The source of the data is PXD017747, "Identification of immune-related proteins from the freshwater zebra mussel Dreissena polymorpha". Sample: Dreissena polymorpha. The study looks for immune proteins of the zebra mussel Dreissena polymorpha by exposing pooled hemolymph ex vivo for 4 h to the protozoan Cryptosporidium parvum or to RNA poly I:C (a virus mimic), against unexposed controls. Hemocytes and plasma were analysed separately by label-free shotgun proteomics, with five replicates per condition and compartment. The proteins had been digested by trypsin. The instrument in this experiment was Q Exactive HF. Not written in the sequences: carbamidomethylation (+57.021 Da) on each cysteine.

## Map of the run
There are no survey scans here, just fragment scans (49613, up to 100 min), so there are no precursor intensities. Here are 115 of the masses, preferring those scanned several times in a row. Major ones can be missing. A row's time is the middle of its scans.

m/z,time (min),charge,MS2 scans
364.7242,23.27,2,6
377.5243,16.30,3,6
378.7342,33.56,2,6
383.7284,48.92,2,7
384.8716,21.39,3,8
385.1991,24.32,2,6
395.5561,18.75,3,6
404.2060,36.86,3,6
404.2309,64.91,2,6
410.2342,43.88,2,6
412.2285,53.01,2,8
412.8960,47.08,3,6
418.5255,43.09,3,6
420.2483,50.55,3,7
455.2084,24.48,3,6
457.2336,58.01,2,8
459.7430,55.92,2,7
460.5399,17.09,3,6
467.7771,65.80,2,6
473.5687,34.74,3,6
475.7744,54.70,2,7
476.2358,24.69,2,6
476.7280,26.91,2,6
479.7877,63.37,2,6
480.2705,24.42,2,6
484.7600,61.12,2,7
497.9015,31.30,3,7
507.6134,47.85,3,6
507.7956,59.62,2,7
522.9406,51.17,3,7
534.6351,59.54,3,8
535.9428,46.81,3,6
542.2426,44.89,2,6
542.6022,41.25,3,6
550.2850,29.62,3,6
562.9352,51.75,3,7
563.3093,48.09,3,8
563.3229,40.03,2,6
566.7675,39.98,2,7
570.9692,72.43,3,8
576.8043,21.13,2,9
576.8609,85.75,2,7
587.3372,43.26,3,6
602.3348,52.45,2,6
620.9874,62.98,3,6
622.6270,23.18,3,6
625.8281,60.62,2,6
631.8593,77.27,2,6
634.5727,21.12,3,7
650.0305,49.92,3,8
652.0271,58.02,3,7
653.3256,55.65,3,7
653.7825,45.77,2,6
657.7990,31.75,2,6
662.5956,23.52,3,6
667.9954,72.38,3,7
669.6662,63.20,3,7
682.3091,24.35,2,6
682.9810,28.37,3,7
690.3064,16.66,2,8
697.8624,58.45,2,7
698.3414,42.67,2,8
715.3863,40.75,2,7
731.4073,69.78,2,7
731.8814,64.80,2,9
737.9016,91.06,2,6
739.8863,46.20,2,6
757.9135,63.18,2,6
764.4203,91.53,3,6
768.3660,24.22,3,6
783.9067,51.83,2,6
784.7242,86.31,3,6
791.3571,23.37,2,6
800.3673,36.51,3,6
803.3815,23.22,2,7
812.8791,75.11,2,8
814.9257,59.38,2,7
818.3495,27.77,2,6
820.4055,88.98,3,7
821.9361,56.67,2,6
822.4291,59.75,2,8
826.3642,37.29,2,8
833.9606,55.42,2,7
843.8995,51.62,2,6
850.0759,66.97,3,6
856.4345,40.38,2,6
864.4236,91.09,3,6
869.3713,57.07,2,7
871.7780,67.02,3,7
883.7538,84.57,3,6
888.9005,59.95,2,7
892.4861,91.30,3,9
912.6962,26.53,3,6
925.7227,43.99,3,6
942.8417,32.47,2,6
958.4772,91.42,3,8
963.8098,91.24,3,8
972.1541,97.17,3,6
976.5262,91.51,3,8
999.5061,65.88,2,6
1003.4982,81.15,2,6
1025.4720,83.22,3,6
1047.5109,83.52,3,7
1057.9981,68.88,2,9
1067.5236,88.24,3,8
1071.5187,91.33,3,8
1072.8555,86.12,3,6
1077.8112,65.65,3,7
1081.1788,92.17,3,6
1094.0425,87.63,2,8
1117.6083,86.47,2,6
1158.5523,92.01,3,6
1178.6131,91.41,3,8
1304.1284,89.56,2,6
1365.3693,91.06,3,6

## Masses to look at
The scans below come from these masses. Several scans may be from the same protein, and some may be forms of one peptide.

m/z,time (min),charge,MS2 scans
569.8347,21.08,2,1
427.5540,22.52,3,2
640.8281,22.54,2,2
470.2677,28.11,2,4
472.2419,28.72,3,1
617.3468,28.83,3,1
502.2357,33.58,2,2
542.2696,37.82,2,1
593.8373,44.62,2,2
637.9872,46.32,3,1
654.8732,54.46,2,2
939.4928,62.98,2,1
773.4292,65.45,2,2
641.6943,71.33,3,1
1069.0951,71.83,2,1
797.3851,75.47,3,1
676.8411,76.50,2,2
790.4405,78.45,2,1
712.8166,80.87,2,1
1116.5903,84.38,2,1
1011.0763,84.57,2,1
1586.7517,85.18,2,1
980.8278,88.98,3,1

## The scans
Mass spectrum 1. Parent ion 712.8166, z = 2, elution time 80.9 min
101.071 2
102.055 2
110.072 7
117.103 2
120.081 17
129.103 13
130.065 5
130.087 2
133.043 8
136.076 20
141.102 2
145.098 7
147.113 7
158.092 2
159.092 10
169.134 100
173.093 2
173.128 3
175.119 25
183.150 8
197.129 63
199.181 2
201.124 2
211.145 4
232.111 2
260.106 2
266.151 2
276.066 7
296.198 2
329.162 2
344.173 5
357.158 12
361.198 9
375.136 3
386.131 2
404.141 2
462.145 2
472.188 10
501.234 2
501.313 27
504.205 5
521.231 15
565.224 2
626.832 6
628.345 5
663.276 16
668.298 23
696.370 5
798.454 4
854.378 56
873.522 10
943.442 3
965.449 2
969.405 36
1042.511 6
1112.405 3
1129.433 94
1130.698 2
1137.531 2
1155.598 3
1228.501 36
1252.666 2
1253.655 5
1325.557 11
Identified fragments:
175.119 y1 +R
361.198 y2 +W
521.231 y3 +C
668.298 y4 +F
854.378 y5 +W
969.405 y6 +D
1129.433 y7 +C
565.224 y7 2+
1228.501 y8 +V
1325.557 y9 +P
663.276 y9 2+
197.129 b2 +VP
296.198 b3 +V
158.092 y1-NH3
344.173 y2-NH3
504.205 y3-NH3
1112.405 y7-NH3
169.134 a2
232.111 internal VC-CO
260.106 internal VC
276.066 internal CD
357.158 internal PVC
375.136 internal VCD
462.145 internal CDW
472.188 internal PVCD
120.081 Imm-F
133.043 Imm-C(cam)
159.092 Imm-W
What it could be: {"VPVCDWFCWR": "99%"}

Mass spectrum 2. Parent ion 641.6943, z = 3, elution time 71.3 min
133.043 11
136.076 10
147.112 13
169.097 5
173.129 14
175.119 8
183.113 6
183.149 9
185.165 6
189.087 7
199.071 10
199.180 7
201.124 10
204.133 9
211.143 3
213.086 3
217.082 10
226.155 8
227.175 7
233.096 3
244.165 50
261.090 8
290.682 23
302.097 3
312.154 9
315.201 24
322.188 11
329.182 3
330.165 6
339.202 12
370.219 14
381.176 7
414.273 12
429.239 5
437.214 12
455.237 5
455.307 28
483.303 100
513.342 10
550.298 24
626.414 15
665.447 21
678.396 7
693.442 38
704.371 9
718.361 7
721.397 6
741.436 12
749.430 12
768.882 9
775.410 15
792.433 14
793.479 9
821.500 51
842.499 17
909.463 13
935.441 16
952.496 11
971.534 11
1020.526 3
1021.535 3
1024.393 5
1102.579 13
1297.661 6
Identified fragments:
147.112 y1 +K
244.165 y2 +P
315.201 y3 +A
414.273 y4 +V
513.342 y5 +V
626.414 y6 +I
842.499 y8 +TD
971.534 y9 +E
1102.579 y10 +M
370.219 b3 +RVN
483.303 b4 +L
290.682 b5 2+ +P
693.442 b6 +L
821.500 b7 +Q
1297.661 b11
226.155 y2-H2O
455.307 a4
665.447 a6
169.097 internal AP
183.149 internal LP-CO
189.087 internal TD-CO
199.071 internal TD-H2O
211.143 internal LP
217.082 internal TD
233.096 internal ME-CO
261.090 internal ME
312.154 internal TDI-H2O
330.165 internal TDI
339.202 internal PLQ
What it could be: {"RVNLPLQMETDIVVAPK": "99%"}

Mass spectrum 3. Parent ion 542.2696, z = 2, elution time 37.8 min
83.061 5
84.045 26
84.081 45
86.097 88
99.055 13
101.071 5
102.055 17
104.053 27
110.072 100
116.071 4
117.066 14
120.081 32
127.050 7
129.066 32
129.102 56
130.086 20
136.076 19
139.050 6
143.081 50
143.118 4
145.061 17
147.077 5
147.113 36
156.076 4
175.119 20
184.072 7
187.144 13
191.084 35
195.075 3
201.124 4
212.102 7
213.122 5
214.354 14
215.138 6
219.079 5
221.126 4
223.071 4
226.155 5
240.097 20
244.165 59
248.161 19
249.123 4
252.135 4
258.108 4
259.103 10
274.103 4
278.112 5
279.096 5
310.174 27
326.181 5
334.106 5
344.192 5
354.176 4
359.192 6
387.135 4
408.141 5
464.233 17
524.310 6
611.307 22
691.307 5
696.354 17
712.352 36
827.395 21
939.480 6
Identified fragments:
147.113 y1 +K
248.161 y2 +T
464.233 y4 +SE
611.307 y5 +F
712.352 y6 +T
939.480 y9 +GGL
145.061 b2 +GS
259.103 b4 +GG
129.102 y1-H2O
130.086 y1-NH3
359.192 y3-H2O
127.050 b2-H2O
184.072 b3-H2O
354.176 b5-H2O
117.066 a2
84.045 Imm-E-H2O
84.081 Imm-K-NH3
86.097 Imm-L/I
102.055 Imm-E
120.081 Imm-F
What it could be: {"GSGGLTFSETK": "99%"}

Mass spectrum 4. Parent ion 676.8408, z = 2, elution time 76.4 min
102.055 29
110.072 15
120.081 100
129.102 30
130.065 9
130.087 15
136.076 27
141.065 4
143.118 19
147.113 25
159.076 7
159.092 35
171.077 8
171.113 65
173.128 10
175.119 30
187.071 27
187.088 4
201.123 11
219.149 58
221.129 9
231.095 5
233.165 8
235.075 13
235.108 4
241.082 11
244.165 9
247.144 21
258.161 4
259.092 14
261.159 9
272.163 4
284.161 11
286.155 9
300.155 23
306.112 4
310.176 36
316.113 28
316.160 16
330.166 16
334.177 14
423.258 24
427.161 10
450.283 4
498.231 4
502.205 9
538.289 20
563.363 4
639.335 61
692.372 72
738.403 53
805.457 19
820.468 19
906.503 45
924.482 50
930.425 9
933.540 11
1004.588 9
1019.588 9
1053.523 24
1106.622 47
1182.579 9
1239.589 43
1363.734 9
Identified fragments:
147.113 y1 +K
310.176 y2 +Y
423.258 y3 +L
538.289 y4 +D
639.335 y5 +T
738.403 y6 +V
924.482 y7 +W
1053.523 y8 +E
1239.589 y10 +GE
171.113 b2 +IG
300.155 b3 +E
930.425 b8
129.102 y1-H2O
130.087 y1-NH3
143.118 a2
272.163 a3
316.113 internal GEE
330.166 internal TDL
102.055 Imm-E
136.076 Imm-Y
159.092 Imm-W
What it could be: {"IGEEWVTDLYK": "99%"}

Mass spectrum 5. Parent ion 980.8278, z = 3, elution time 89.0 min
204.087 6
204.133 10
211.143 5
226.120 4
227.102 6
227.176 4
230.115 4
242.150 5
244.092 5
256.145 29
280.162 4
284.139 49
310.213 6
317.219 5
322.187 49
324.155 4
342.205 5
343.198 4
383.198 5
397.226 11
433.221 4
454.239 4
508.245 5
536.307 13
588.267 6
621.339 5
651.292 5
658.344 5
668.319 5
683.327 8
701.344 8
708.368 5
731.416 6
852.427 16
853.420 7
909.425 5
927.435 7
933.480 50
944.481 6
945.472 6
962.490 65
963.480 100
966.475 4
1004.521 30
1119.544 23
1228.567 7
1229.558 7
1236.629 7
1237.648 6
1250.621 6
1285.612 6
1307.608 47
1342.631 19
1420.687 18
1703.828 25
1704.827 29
Identified fragments:
322.187 y2 +FR
508.245 y4 +AD
621.339 y5 +L
708.368 y6 +S
933.480 y8 +PQ
1004.521 y9 +A
1119.544 y10 +D
1307.608 y12 +GM
1420.687 y13 +L
1703.828 y15 +PW
852.427 y15 2+
242.150 b2 +IQ
343.198 b3 +T
701.344 b6 +QTE
927.435 b8 +PE
1236.629 b11 +PLV
683.327 b6-H2O
909.425 b8-H2O
310.213 internal PLV
324.155 internal PEP
397.226 internal PWL
536.307 internal PEPLV
1704.827 y15 isotope
What it could be: {"IQTQTEPEPLVPWLGMDAPQSLADFR selected as M+1": "99%"}

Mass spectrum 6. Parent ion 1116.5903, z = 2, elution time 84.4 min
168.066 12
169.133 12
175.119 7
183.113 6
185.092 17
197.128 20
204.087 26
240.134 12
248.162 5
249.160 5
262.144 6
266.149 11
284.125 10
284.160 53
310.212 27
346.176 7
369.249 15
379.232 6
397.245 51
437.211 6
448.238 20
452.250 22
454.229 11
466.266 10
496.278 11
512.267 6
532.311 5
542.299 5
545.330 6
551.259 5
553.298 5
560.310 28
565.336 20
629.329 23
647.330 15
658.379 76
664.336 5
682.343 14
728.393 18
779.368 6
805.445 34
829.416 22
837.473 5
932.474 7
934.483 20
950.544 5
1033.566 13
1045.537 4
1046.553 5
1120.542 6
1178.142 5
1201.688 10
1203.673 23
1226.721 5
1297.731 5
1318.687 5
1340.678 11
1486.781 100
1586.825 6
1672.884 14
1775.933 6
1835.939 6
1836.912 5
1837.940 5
Identified fragments:
262.144 y2 +DK
448.238 y4 +SV
658.379 y6 +PI
805.445 y7 +F
934.483 y8 +E
1033.566 y9 +V
1203.673 y11 +GI
1318.687 y12 +D
1486.781 y14 +PA
1672.884 y16 +SV
1835.939 y17 +Y
185.092 b2 +SP
284.160 b3 +V
397.245 b4 +L
560.310 b5 +Y
647.330 b6 +S
266.149 b3-H2O
379.232 b4-H2O
542.299 b5-H2O
629.329 b6-H2O
728.393 b7-H2O
369.249 a4
532.311 a5
169.133 internal PV-CO
197.128 internal PV
284.125 internal PAD
310.212 internal PVL
454.229 internal PADGI
553.298 internal PADGIV
What it could be: {"SPVLYSVPADGIVEFPISVDK": "99%"}

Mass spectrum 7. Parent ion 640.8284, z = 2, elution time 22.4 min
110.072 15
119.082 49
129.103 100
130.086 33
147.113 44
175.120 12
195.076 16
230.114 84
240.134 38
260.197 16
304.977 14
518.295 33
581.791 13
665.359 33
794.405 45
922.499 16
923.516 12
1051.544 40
Identified fragments:
147.113 y1 +K
260.197 y2 +I
518.295 y5 +SGN
665.359 y6 +F
794.405 y7 +E
922.499 y8 +K
1051.544 y9 +E
230.114 b2 +TQ
129.103 y1-H2O
130.086 y1-NH3
581.791 y10-NH3 2+
What it could be: {"TQEKEFSGNIK": "99%"}

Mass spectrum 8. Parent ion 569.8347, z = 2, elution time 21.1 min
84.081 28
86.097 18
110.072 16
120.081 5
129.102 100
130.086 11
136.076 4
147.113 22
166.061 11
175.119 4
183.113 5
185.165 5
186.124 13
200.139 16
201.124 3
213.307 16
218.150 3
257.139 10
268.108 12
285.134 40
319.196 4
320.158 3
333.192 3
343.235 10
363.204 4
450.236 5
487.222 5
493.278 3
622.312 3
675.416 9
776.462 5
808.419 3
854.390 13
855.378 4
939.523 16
Identified fragments:
147.113 y1 +K
343.235 y3 +PV
675.416 y6 +FGK
776.462 y7 +T
939.523 y8 +Y
200.139 b2 +AK
363.204 b3 +Y
129.102 y1-H2O
130.086 y1-NH3
183.113 b2-NH3
333.192 internal FGK
84.081 Imm-K-NH3
120.081 Imm-F
136.076 Imm-Y
What it could be: {"AKYTFGKPVK": "99%"}

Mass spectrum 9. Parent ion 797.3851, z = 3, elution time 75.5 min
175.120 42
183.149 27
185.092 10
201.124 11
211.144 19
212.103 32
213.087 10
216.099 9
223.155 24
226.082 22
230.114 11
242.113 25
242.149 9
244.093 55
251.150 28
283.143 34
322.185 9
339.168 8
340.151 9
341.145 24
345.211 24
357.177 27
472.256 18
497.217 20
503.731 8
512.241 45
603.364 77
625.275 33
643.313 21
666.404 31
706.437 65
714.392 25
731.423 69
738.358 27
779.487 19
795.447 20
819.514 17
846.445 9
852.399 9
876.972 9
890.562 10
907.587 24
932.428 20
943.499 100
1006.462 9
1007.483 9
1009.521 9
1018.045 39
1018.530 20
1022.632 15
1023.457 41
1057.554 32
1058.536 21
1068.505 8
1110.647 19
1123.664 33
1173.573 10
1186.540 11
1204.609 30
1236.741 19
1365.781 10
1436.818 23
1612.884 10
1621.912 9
Identified fragments:
175.120 y1 +R
322.185 y2 +F
603.364 y5 +PAL
731.423 y6 +Q
846.445 y7 +D
943.499 y8 +P
472.256 y8 2+
1057.554 y9 +N
1204.609 y10 +F
251.150 b2 +HI
497.217 b4 +MD
625.275 b5 +Q
738.358 b6 +I
852.399 b7 +N
1023.457 b9 +NG
512.241 b9 2+
1186.540 b10 +Y
714.392 y6-NH3
503.731 b9-NH3 2+
223.155 a2
185.092 internal PD-CO
212.103 internal NP
213.087 internal PD
216.099 internal DQ-CO
242.149 internal QI
244.093 internal DQ
341.145 internal PDQ
357.177 internal DQI
What it could be: {"HIMDQINNGYFNPDQPALFR": "99%"}

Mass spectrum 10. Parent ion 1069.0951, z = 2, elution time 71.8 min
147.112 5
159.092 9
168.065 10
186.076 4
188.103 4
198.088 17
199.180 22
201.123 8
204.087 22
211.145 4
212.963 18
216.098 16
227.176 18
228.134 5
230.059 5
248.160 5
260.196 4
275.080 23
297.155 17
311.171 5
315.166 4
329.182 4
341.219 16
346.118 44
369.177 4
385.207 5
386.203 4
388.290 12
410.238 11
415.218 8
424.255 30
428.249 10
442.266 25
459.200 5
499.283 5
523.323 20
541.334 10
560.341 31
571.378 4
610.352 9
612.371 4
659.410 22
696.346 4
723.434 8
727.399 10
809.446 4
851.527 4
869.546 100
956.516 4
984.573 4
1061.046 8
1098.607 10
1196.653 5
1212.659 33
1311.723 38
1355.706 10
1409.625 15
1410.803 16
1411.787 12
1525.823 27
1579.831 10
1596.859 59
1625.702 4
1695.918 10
Identified fragments:
147.112 y1 +K
260.196 y2 +L
388.290 y3 +K
560.341 y5 +GD
659.410 y6 +V
869.546 y8 +PI
984.573 y9 +D
1098.607 y10 +N
1212.659 y11 +N
1311.723 y12 +V
1410.803 y13 +V
1525.823 y14 +D
1596.859 y15 +A
1695.918 y16 +V
227.176 b2 +LI
341.219 b3 +N
442.266 b4 +T
541.334 b5 +V
612.371 b6 +A
727.399 b7 +D
1579.831 y15-NH3
424.255 b4-H2O
523.323 b5-H2O
809.446 b8-NH3
199.180 a2
188.103 internal NT-CO
198.088 internal NT-H2O
201.123 internal TV
211.145 internal PI
216.098 internal NT
228.134 internal IN
297.155 internal NTV-H2O
311.171 internal INT-H2O
315.166 internal NTV
329.182 internal INT
385.207 internal VADV
386.203 internal NTVA
428.249 internal INTV
610.352 internal PIVGDK
What it could be: {"LINTVADVVNNDPIVGDKLK": "99%"}

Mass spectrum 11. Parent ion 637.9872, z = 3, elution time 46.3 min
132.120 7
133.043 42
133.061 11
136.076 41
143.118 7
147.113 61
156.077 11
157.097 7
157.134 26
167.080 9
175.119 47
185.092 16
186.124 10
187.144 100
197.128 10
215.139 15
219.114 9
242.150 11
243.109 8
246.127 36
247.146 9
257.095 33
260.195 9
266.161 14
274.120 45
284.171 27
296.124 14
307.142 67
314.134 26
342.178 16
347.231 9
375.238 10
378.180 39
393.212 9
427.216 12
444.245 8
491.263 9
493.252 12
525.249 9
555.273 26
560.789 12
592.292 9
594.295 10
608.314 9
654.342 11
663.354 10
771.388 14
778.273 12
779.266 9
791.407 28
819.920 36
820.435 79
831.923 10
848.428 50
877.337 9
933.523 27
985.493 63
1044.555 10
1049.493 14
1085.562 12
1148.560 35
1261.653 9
Identified fragments:
147.113 y1 +K
307.142 y2 +C
378.180 y3 +A
491.263 y4 +I
791.407 y8
848.428 y9 +G
985.493 y10 +H
493.252 y10 2+
663.354 y13 2+ +LQV
771.388 y15 2+ +SE
819.920 y16 2+ +P
274.120 b2 +IC
654.342 y13-H2O 2+
246.127 a2
296.124 internal PSE-H2O
314.134 internal PSE
427.216 internal PSEL
555.273 internal PSELQ
133.043 Imm-C(cam)
What it could be: {"ICPSELQVHGSGGVIACK": "99%"}
Likely interfering peptide: VNQIGSVTESIK (2+, m/z 637.85): y2 260.195, b3 342.178, y3 347.231, y8 820.435, y9 933.523

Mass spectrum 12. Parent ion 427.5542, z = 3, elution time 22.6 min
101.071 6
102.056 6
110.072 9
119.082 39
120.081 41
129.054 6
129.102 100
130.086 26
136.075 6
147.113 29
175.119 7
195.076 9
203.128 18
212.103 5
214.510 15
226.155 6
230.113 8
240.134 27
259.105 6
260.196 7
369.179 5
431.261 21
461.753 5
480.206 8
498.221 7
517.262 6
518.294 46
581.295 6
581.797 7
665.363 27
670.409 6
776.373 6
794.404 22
Same neutral mass as scan 7, in a different charge state and at about the same time. The peaks in common include that scan's b2, y1, y2, y5, y6 and y7.
Identified fragments:
147.113 y1 +K
260.196 y2 +I
431.261 y4 +GN
518.294 y5 +S
665.363 y6 +F
794.404 y7 +E
461.753 y8 2+ +K
230.113 b2 +TQ
129.102 y1-H2O
130.086 y1-NH3
581.295 y10-H2O 2+
581.797 y10-NH3 2+
212.103 b2-H2O
259.105 internal SGN
101.071 Imm-Q
102.056 Imm-E
120.081 Imm-F
What it could be: {"TQEKEFSGNIK": "99%"}

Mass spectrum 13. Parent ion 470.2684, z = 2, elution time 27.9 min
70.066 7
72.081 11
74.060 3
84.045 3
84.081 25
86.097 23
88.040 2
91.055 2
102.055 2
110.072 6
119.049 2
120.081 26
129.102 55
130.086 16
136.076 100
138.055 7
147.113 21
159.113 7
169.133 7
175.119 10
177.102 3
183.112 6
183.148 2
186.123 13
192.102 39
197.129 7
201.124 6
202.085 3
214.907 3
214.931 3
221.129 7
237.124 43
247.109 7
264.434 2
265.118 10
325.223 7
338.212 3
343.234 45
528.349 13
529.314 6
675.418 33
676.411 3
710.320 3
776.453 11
Relative to scan 8, the neutral mass is about 199.13 Da lighter. Shared peaks include scan 8's y1, y3 and y6.
Identified fragments:
147.113 y1 +K
343.234 y3 +PV
528.349 y5 +GK
675.418 y6 +F
338.212 y6 2+
265.118 b2 +YT
129.102 y1-H2O
130.086 y1-NH3
325.223 y3-H2O
247.109 b2-H2O
237.124 a2
169.133 internal PV-CO
186.123 internal GK
197.129 internal PV
70.066 Imm-P
72.081 Imm-V
74.060 Imm-T
84.081 Imm-K-NH3
120.081 Imm-F
136.076 Imm-Y
What it could be: {"YTFGKPVK": "85%"}

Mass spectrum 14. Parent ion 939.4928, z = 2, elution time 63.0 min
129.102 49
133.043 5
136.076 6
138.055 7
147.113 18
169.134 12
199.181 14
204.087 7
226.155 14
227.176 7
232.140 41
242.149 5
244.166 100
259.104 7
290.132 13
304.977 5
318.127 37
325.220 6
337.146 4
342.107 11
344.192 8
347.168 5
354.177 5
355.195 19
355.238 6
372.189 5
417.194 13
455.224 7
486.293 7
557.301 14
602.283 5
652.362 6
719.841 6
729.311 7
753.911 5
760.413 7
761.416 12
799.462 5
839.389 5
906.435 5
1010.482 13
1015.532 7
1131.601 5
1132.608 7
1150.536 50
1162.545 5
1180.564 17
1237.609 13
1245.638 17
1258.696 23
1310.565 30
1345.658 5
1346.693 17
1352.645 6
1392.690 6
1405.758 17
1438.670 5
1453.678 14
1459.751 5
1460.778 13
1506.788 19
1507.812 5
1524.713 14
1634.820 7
Against scan 3, this peptide measures about 794.45 Da heavier. Shared peaks include scan 3's b4 and y1. Moved by the same mass: scan 3's y4 to 1258.696 (y11 here), y5 to 1405.758 (y12 here), y6 to 1506.788 (y13 here).
Identified fragments:
147.113 y1 +K
244.166 y2 +P
486.293 y4 +LE
1258.696 y11
1405.758 y12 +F
1506.788 y13 +T
753.911 y13 2+
259.104 b4
372.189 b5 +L
1180.564 b12
1392.690 b14 +VL
1634.820 b16 +LE
129.102 y1-H2O
226.155 y2-H2O
355.195 y3-H2O
354.177 b5-H2O
455.224 b6-H2O
602.283 b7-H2O
1162.545 b12-H2O
344.192 a5
What it could be: {"GSGGLTFSETKDVLLEPK": "90%"}

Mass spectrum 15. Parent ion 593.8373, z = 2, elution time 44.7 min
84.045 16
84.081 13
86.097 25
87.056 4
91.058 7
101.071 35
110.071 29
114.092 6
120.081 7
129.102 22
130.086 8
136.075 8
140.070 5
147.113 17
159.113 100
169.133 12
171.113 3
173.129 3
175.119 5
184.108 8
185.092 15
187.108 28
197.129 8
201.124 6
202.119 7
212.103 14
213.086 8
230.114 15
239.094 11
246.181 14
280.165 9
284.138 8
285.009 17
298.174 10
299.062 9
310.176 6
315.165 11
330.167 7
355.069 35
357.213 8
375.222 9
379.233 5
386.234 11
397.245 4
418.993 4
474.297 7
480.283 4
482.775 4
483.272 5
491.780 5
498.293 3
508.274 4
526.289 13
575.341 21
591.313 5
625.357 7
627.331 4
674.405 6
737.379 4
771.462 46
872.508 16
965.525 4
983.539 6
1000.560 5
Identified fragments:
147.113 y1 +K
246.181 y2 +V
375.222 y3 +E
474.297 y4 +V
575.341 y5 +T
674.405 y6 +V
771.462 y7 +P
386.234 y7 2+
872.508 y8 +T
1000.560 y9 +Q
187.108 b2 +SV
315.165 b3 +Q
129.102 y1-H2O
130.086 y1-NH3
357.213 y3-H2O
983.539 y9-NH3
491.780 y9-H2O 2+
159.113 a2
169.133 internal PV-CO
173.129 internal VT-CO
197.129 internal PV
201.124 internal VT
202.119 internal QT-CO
212.103 internal QT-H2O
230.114 internal QT
280.165 internal TPV-H2O
298.174 internal TPV
330.167 internal TVE
397.245 internal PVTV
526.289 internal PVTVE
625.357 internal PVTVEV
84.045 Imm-E-H2O
84.081 Imm-K-NH3
101.071 Imm-Q
What it could be: {"SVQTPVTVEVK": "99%"}

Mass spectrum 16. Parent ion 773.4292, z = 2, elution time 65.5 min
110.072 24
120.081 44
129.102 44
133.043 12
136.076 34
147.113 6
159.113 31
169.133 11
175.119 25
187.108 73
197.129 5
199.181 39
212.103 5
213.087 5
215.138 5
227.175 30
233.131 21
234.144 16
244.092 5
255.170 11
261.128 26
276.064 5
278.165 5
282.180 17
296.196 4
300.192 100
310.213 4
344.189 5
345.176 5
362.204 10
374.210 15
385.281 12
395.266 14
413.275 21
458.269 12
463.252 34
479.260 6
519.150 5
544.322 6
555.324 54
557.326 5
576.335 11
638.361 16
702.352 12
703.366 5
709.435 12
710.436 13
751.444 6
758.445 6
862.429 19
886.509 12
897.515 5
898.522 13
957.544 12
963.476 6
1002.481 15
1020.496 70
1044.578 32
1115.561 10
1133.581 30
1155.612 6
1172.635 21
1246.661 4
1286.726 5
Identified fragments:
147.113 y1 +K
234.144 y2 +S
362.204 y3 +Q
463.252 y4 +T
576.335 y5 +I
862.429 y8 +GND
963.476 y9 +T
1020.496 y10 +G
1133.581 y11 +L
1246.661 y12 +L
187.108 b2 +SV
300.192 b3 +L
413.275 b4 +L
129.102 y1-H2O
344.189 y3-H2O
345.176 y3-NH3
1002.481 y10-H2O
1115.561 y11-H2O
282.180 b3-H2O
395.266 b4-H2O
159.113 a2
385.281 a4
197.129 internal IT-H2O
199.181 internal LL-CO
215.138 internal IT
227.175 internal LL
What it could be: {"SVLLLGTGNDITQSK": "99%"}

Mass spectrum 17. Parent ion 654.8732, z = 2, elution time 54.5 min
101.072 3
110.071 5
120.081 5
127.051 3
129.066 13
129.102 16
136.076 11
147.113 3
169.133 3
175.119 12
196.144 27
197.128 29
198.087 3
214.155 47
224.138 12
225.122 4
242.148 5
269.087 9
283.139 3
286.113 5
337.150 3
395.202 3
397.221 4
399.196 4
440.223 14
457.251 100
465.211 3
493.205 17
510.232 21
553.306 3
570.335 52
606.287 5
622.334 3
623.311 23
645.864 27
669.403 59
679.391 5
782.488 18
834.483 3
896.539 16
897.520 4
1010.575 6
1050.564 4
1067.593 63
Identified fragments:
175.119 y1 +R
457.251 y5
570.335 y6 +I
669.403 y7 +V
782.488 y8 +L
896.539 y9 +N
1010.575 y10 +N
1067.593 y11 +G
242.148 b2 +QI
440.223 y5-NH3
553.306 y6-NH3
1050.564 y11-NH3
224.138 b2-H2O
225.122 b2-NH3
395.202 b4-H2O
510.232 b5-NH3
622.334 b6-H2O
623.311 b6-NH3
834.483 b8-H2O
101.072 a1
214.155 a2
645.864 precursor-H2O 2+
129.066 internal GA
283.139 internal PGGA
286.113 internal GNN
399.196 internal IGNN
What it could be: {"QIGNNLVIPGGAR": "99%"}

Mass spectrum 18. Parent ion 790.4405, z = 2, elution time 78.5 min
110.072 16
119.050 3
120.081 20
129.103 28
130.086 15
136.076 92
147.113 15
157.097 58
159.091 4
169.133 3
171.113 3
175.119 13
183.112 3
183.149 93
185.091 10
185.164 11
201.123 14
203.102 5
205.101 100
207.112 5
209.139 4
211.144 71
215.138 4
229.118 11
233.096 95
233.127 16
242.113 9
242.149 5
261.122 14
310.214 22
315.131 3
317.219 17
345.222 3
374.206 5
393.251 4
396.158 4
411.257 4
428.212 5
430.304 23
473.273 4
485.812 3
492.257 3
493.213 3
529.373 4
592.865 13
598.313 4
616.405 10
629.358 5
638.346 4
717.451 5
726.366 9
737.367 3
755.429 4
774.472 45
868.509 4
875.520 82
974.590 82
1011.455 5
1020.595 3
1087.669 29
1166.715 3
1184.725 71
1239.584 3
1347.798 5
Identified fragments:
147.113 y1 +K
317.219 y3 +GL
430.304 y4 +L
529.373 y5 +V
616.405 y6 +S
717.451 y7 +T
774.472 y8 +G
875.520 y9 +T
974.590 y10 +V
1087.669 y11 +I
1184.725 y12 +P
592.865 y12 2+
1347.798 y13 +Y
233.096 b2 +TM
396.158 b3 +Y
493.213 b4 +P
129.103 y1-H2O
130.086 y1-NH3
1166.715 y12-H2O
205.101 a2
171.113 internal LG
183.112 internal VT-H2O
183.149 internal PI-CO
201.123 internal VT
211.144 internal PI
233.127 internal YP-CO
261.122 internal YP
310.214 internal PIV
374.206 internal YPI
473.273 internal YPIV
136.076 Imm-Y
What it could be: {"TMYPIVTGTSVLGLK": "99%"}

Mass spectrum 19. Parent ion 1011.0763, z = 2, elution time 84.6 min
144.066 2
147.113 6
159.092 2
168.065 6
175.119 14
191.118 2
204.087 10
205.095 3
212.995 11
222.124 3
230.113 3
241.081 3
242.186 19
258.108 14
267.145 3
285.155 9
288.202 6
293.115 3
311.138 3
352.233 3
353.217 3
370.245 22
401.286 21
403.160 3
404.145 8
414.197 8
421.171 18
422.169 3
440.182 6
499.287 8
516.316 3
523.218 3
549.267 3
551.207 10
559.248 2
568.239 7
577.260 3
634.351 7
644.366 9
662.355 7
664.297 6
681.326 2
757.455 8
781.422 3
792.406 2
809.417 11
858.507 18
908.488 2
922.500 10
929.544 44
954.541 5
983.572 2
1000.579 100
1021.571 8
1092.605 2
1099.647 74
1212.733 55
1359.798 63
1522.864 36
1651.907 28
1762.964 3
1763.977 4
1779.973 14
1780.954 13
Identified fragments:
175.119 y1 +R
288.202 y2 +I
401.286 y3 +I
516.316 y4 +D
644.366 y5 +Q
757.455 y6 +L
858.507 y7 +T
929.544 y8 +A
1000.579 y9 +A
1099.647 y10 +V
1212.733 y11 +L
1359.798 y12 +F
1522.864 y13 +Y
1651.907 y14 +E
1779.973 y15 +Q
954.541 y16 2+ +K
242.186 b2 +LK
370.245 b3 +Q
499.287 b4 +E
662.355 b5 +Y
809.417 b6 +F
922.500 b7 +L
1021.571 b8 +V
1092.605 b9 +A
352.233 b3-H2O
353.217 b3-NH3
781.422 a6
230.113 internal QE-CO
258.108 internal QE
293.115 internal EY
311.138 internal YF
403.160 internal QEY-H2O
421.171 internal QEY
422.169 internal EYF-H2O
440.182 internal EYF
549.267 internal KQEY
568.239 internal QEYF
What it could be: {"LKQEYFLVAATLQDIIR": "99%"}

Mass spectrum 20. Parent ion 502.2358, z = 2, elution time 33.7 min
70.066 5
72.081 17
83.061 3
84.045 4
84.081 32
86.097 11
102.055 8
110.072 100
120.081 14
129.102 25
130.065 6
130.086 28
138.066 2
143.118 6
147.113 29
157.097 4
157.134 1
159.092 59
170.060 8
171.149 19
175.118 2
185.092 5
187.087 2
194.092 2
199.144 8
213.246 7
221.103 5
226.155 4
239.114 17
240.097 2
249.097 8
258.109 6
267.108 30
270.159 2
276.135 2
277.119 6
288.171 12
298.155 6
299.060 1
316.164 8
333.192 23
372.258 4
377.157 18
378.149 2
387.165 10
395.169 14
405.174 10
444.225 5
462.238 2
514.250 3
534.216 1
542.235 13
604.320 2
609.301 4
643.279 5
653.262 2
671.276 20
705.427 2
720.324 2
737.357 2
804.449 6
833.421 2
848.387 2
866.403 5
Identified fragments:
147.113 y1 +K
333.192 y2 +W
462.238 y3 +E
609.301 y4 +F
737.357 y5 +Q
866.403 y6 +E
267.108 b2 +HE
395.169 b3 +Q
542.235 b4 +F
671.276 b5 +E
129.102 y1-H2O
130.086 y1-NH3
316.164 y2-NH3
444.225 y3-H2O
848.387 y6-H2O
249.097 b2-H2O
377.157 b3-H2O
653.262 b5-H2O
239.114 a2
643.279 a5
240.097 internal EQ-H2O
258.109 internal EQ
276.135 internal QF
277.119 internal FE
387.165 internal EQF-H2O
405.174 internal EQF
534.216 internal EQFE
84.045 Imm-E-H2O
84.081 Imm-K-NH3
102.055 Imm-E
110.072 Imm-H
120.081 Imm-F
159.092 Imm-W
What it could be: {"HEQFEWK": "99%"}

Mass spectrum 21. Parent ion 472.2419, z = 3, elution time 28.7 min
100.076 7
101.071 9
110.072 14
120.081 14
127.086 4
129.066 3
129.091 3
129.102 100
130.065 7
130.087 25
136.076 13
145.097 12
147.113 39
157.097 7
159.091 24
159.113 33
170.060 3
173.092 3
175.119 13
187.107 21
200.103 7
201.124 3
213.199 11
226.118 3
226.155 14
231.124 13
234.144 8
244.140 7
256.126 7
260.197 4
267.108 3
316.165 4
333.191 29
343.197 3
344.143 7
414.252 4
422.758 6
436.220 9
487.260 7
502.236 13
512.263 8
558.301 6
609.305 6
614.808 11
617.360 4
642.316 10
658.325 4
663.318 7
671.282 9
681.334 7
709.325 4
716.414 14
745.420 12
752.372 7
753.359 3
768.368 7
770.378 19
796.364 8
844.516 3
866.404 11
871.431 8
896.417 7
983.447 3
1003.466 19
Against scan 20, the neutral mass is about 411.25 Da heavier. The peaks in common include that scan's y1, y2, y4 and y6.
Identified fragments:
147.113 y1 +K
333.191 y2 +W
609.305 y4 +FE
866.404 y6 +EQ
1003.466 y7 +H
502.236 y7 2+
614.808 y9 2+ +PK
658.325 y10 2+ +S
187.107 b2 +VS
129.102 y1-H2O
130.087 y1-NH3
316.165 y2-NH3
159.113 a2
101.071 Imm-Q
110.072 Imm-H
120.081 Imm-F
159.091 Imm-W
What it could be: {"VSPKHEQFEWK": "99%"}

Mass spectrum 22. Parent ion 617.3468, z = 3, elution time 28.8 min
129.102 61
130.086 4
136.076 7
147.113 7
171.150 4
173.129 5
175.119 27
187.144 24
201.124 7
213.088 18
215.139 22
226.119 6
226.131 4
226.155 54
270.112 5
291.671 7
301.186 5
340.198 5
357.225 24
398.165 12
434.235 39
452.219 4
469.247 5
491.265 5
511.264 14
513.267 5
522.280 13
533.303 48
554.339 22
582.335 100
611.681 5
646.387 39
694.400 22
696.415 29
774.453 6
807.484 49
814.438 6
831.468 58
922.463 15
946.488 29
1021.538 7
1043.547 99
Identified fragments:
175.119 y1 +R
434.235 y4 +STA
533.303 y5 +V
646.387 y6 +L
774.453 y7 +Q
831.468 y8 +G
946.488 y9 +D
1043.547 y10 +P
522.280 y10 2+
201.124 b2 +IS
357.225 b3 +R
582.335 b5 +PQ
291.671 b5 2+
340.198 b6 2+ +P
807.484 b7 +K
814.438 y8-NH3
513.267 y10-H2O 2+
173.129 a2
554.339 a5
213.088 internal PD
226.119 internal PQ
226.155 internal PK
398.165 internal PDGQ
What it could be: {"ISRPQPKPDGQLVSTAR": "99%"}

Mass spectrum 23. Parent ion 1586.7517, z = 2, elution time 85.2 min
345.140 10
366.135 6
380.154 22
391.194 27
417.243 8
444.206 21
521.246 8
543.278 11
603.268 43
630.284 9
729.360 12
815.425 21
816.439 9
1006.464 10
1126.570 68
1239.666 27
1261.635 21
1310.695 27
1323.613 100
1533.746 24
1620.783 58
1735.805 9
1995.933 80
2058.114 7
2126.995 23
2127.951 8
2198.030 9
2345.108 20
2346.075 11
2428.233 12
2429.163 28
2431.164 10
Identified fragments:
521.246 y4
1006.464 y9
1323.613 y12 +PGY
1533.746 y14 +PI
1620.783 y15 +S
1735.805 y16 +D
1995.933 y18 +PY
2126.995 y19 +M
2198.030 y20 +A
2345.108 y21 +F
630.284 b5
729.360 b6 +V
345.140 internal DTQ
444.206 internal VDTQ
What it could be: {"WVDTQVVFAMPYDSPIPGYGNNTVNTMR": "90%"}

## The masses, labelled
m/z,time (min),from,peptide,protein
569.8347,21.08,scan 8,AKYTFGKPVK,Uncharacterized protein (A0A9D4RNZ0)
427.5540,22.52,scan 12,TQEKEFSGNIK,Uncharacterized protein (A0A9D4RNZ0)
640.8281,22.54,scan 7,TQEKEFSGNIK,Uncharacterized protein (A0A9D4RNZ0)
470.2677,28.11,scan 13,YTFGKPVK,Uncharacterized protein (A0A9D4RNZ0)
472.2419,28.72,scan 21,VSPKHEQFEWK,Uncharacterized protein (A0A9D4RNZ0)
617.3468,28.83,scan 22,ISRPQPKPDGQLVSTAR,Uncharacterized protein (A0A9D4RNZ0)
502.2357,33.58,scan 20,HEQFEWK,Uncharacterized protein (A0A9D4RNZ0)
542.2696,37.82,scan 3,GSGGLTFSETK,Uncharacterized protein (A0A9D4RNZ0)
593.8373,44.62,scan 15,SVQTPVTVEVK,Uncharacterized protein (A0A9D4RNZ0)
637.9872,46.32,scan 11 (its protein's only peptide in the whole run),ICPSELQVHGSGGVIACK,Thaumatin-like protein (A0A9D4LE47) (rests on one peptide)
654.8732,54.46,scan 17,QIGNNLVIPGGAR,dihydropyrimidinase (A0A9D4MVN4)
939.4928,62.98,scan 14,GSGGLTFSETKDVLLEPK,Uncharacterized protein (A0A9D4RNZ0)
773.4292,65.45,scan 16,SVLLLGTGNDITQSK,Uncharacterized protein (A0A9D4RNZ0)
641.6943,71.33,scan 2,RVNLPLQMETDIVVAPK,Uncharacterized protein (A0A9D4RNZ0)
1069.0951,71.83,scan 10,LINTVADVVNNDPIVGDKLK,"Alpha-1,4 glucan phosphorylase (A0A9D4KVJ3)"
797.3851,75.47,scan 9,HIMDQINNGYFNPDQPALFR,"Alpha-1,4 glucan phosphorylase (A0A9D4KVJ3)"
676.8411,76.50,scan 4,IGEEWVTDLYK,"Alpha-1,4 glucan phosphorylase (A0A9D4KVJ3)"
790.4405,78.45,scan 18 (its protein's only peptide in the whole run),TMYPIVTGTSVLGLK,Proteasome subunit beta (A0A9D3YU37) (rests on one peptide)
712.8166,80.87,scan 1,VPVCDWFCWR,Uncharacterized protein (A0A9D4RNZ0)
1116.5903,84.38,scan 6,SPVLYSVPADGIVEFPISVDK,Uncharacterized protein (A0A9D4RNZ0)
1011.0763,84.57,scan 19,LKQEYFLVAATLQDIIR,"Alpha-1,4 glucan phosphorylase (A0A9D4KVJ3)"
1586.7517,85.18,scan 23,WVDTQVVFAMPYDSPIPGYGNNTVNTMR,"Alpha-1,4 glucan phosphorylase (A0A9D4KVJ3)"
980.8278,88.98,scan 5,IQTQTEPEPLVPWLGMDAPQSLADFR selected as M+1,Uncharacterized protein (A0A9D4RNZ0)

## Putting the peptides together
- Scans 1, 2, 3, 5, 6, 7, 8, 12, 13, 14, 15, 16, 20, 21 and 22: 14 peptides of Uncharacterized protein (DPMN_036581, A0A9D4RNZ0). These scans cover residues 51-61, 102-119, 240-260, 267-277, 395-420, 425-462, 623-637, 657-666 and 732-748 of its 1116 residues.
- Scans 4, 9, 10, 19 and 23: 5 peptides of Alpha-1,4 glucan phosphorylase (DPMN_089212, A0A9D4KVJ3). These scans cover residues 219-246, 297-313, 511-521, 626-645 and 744-763 of its 773 residues.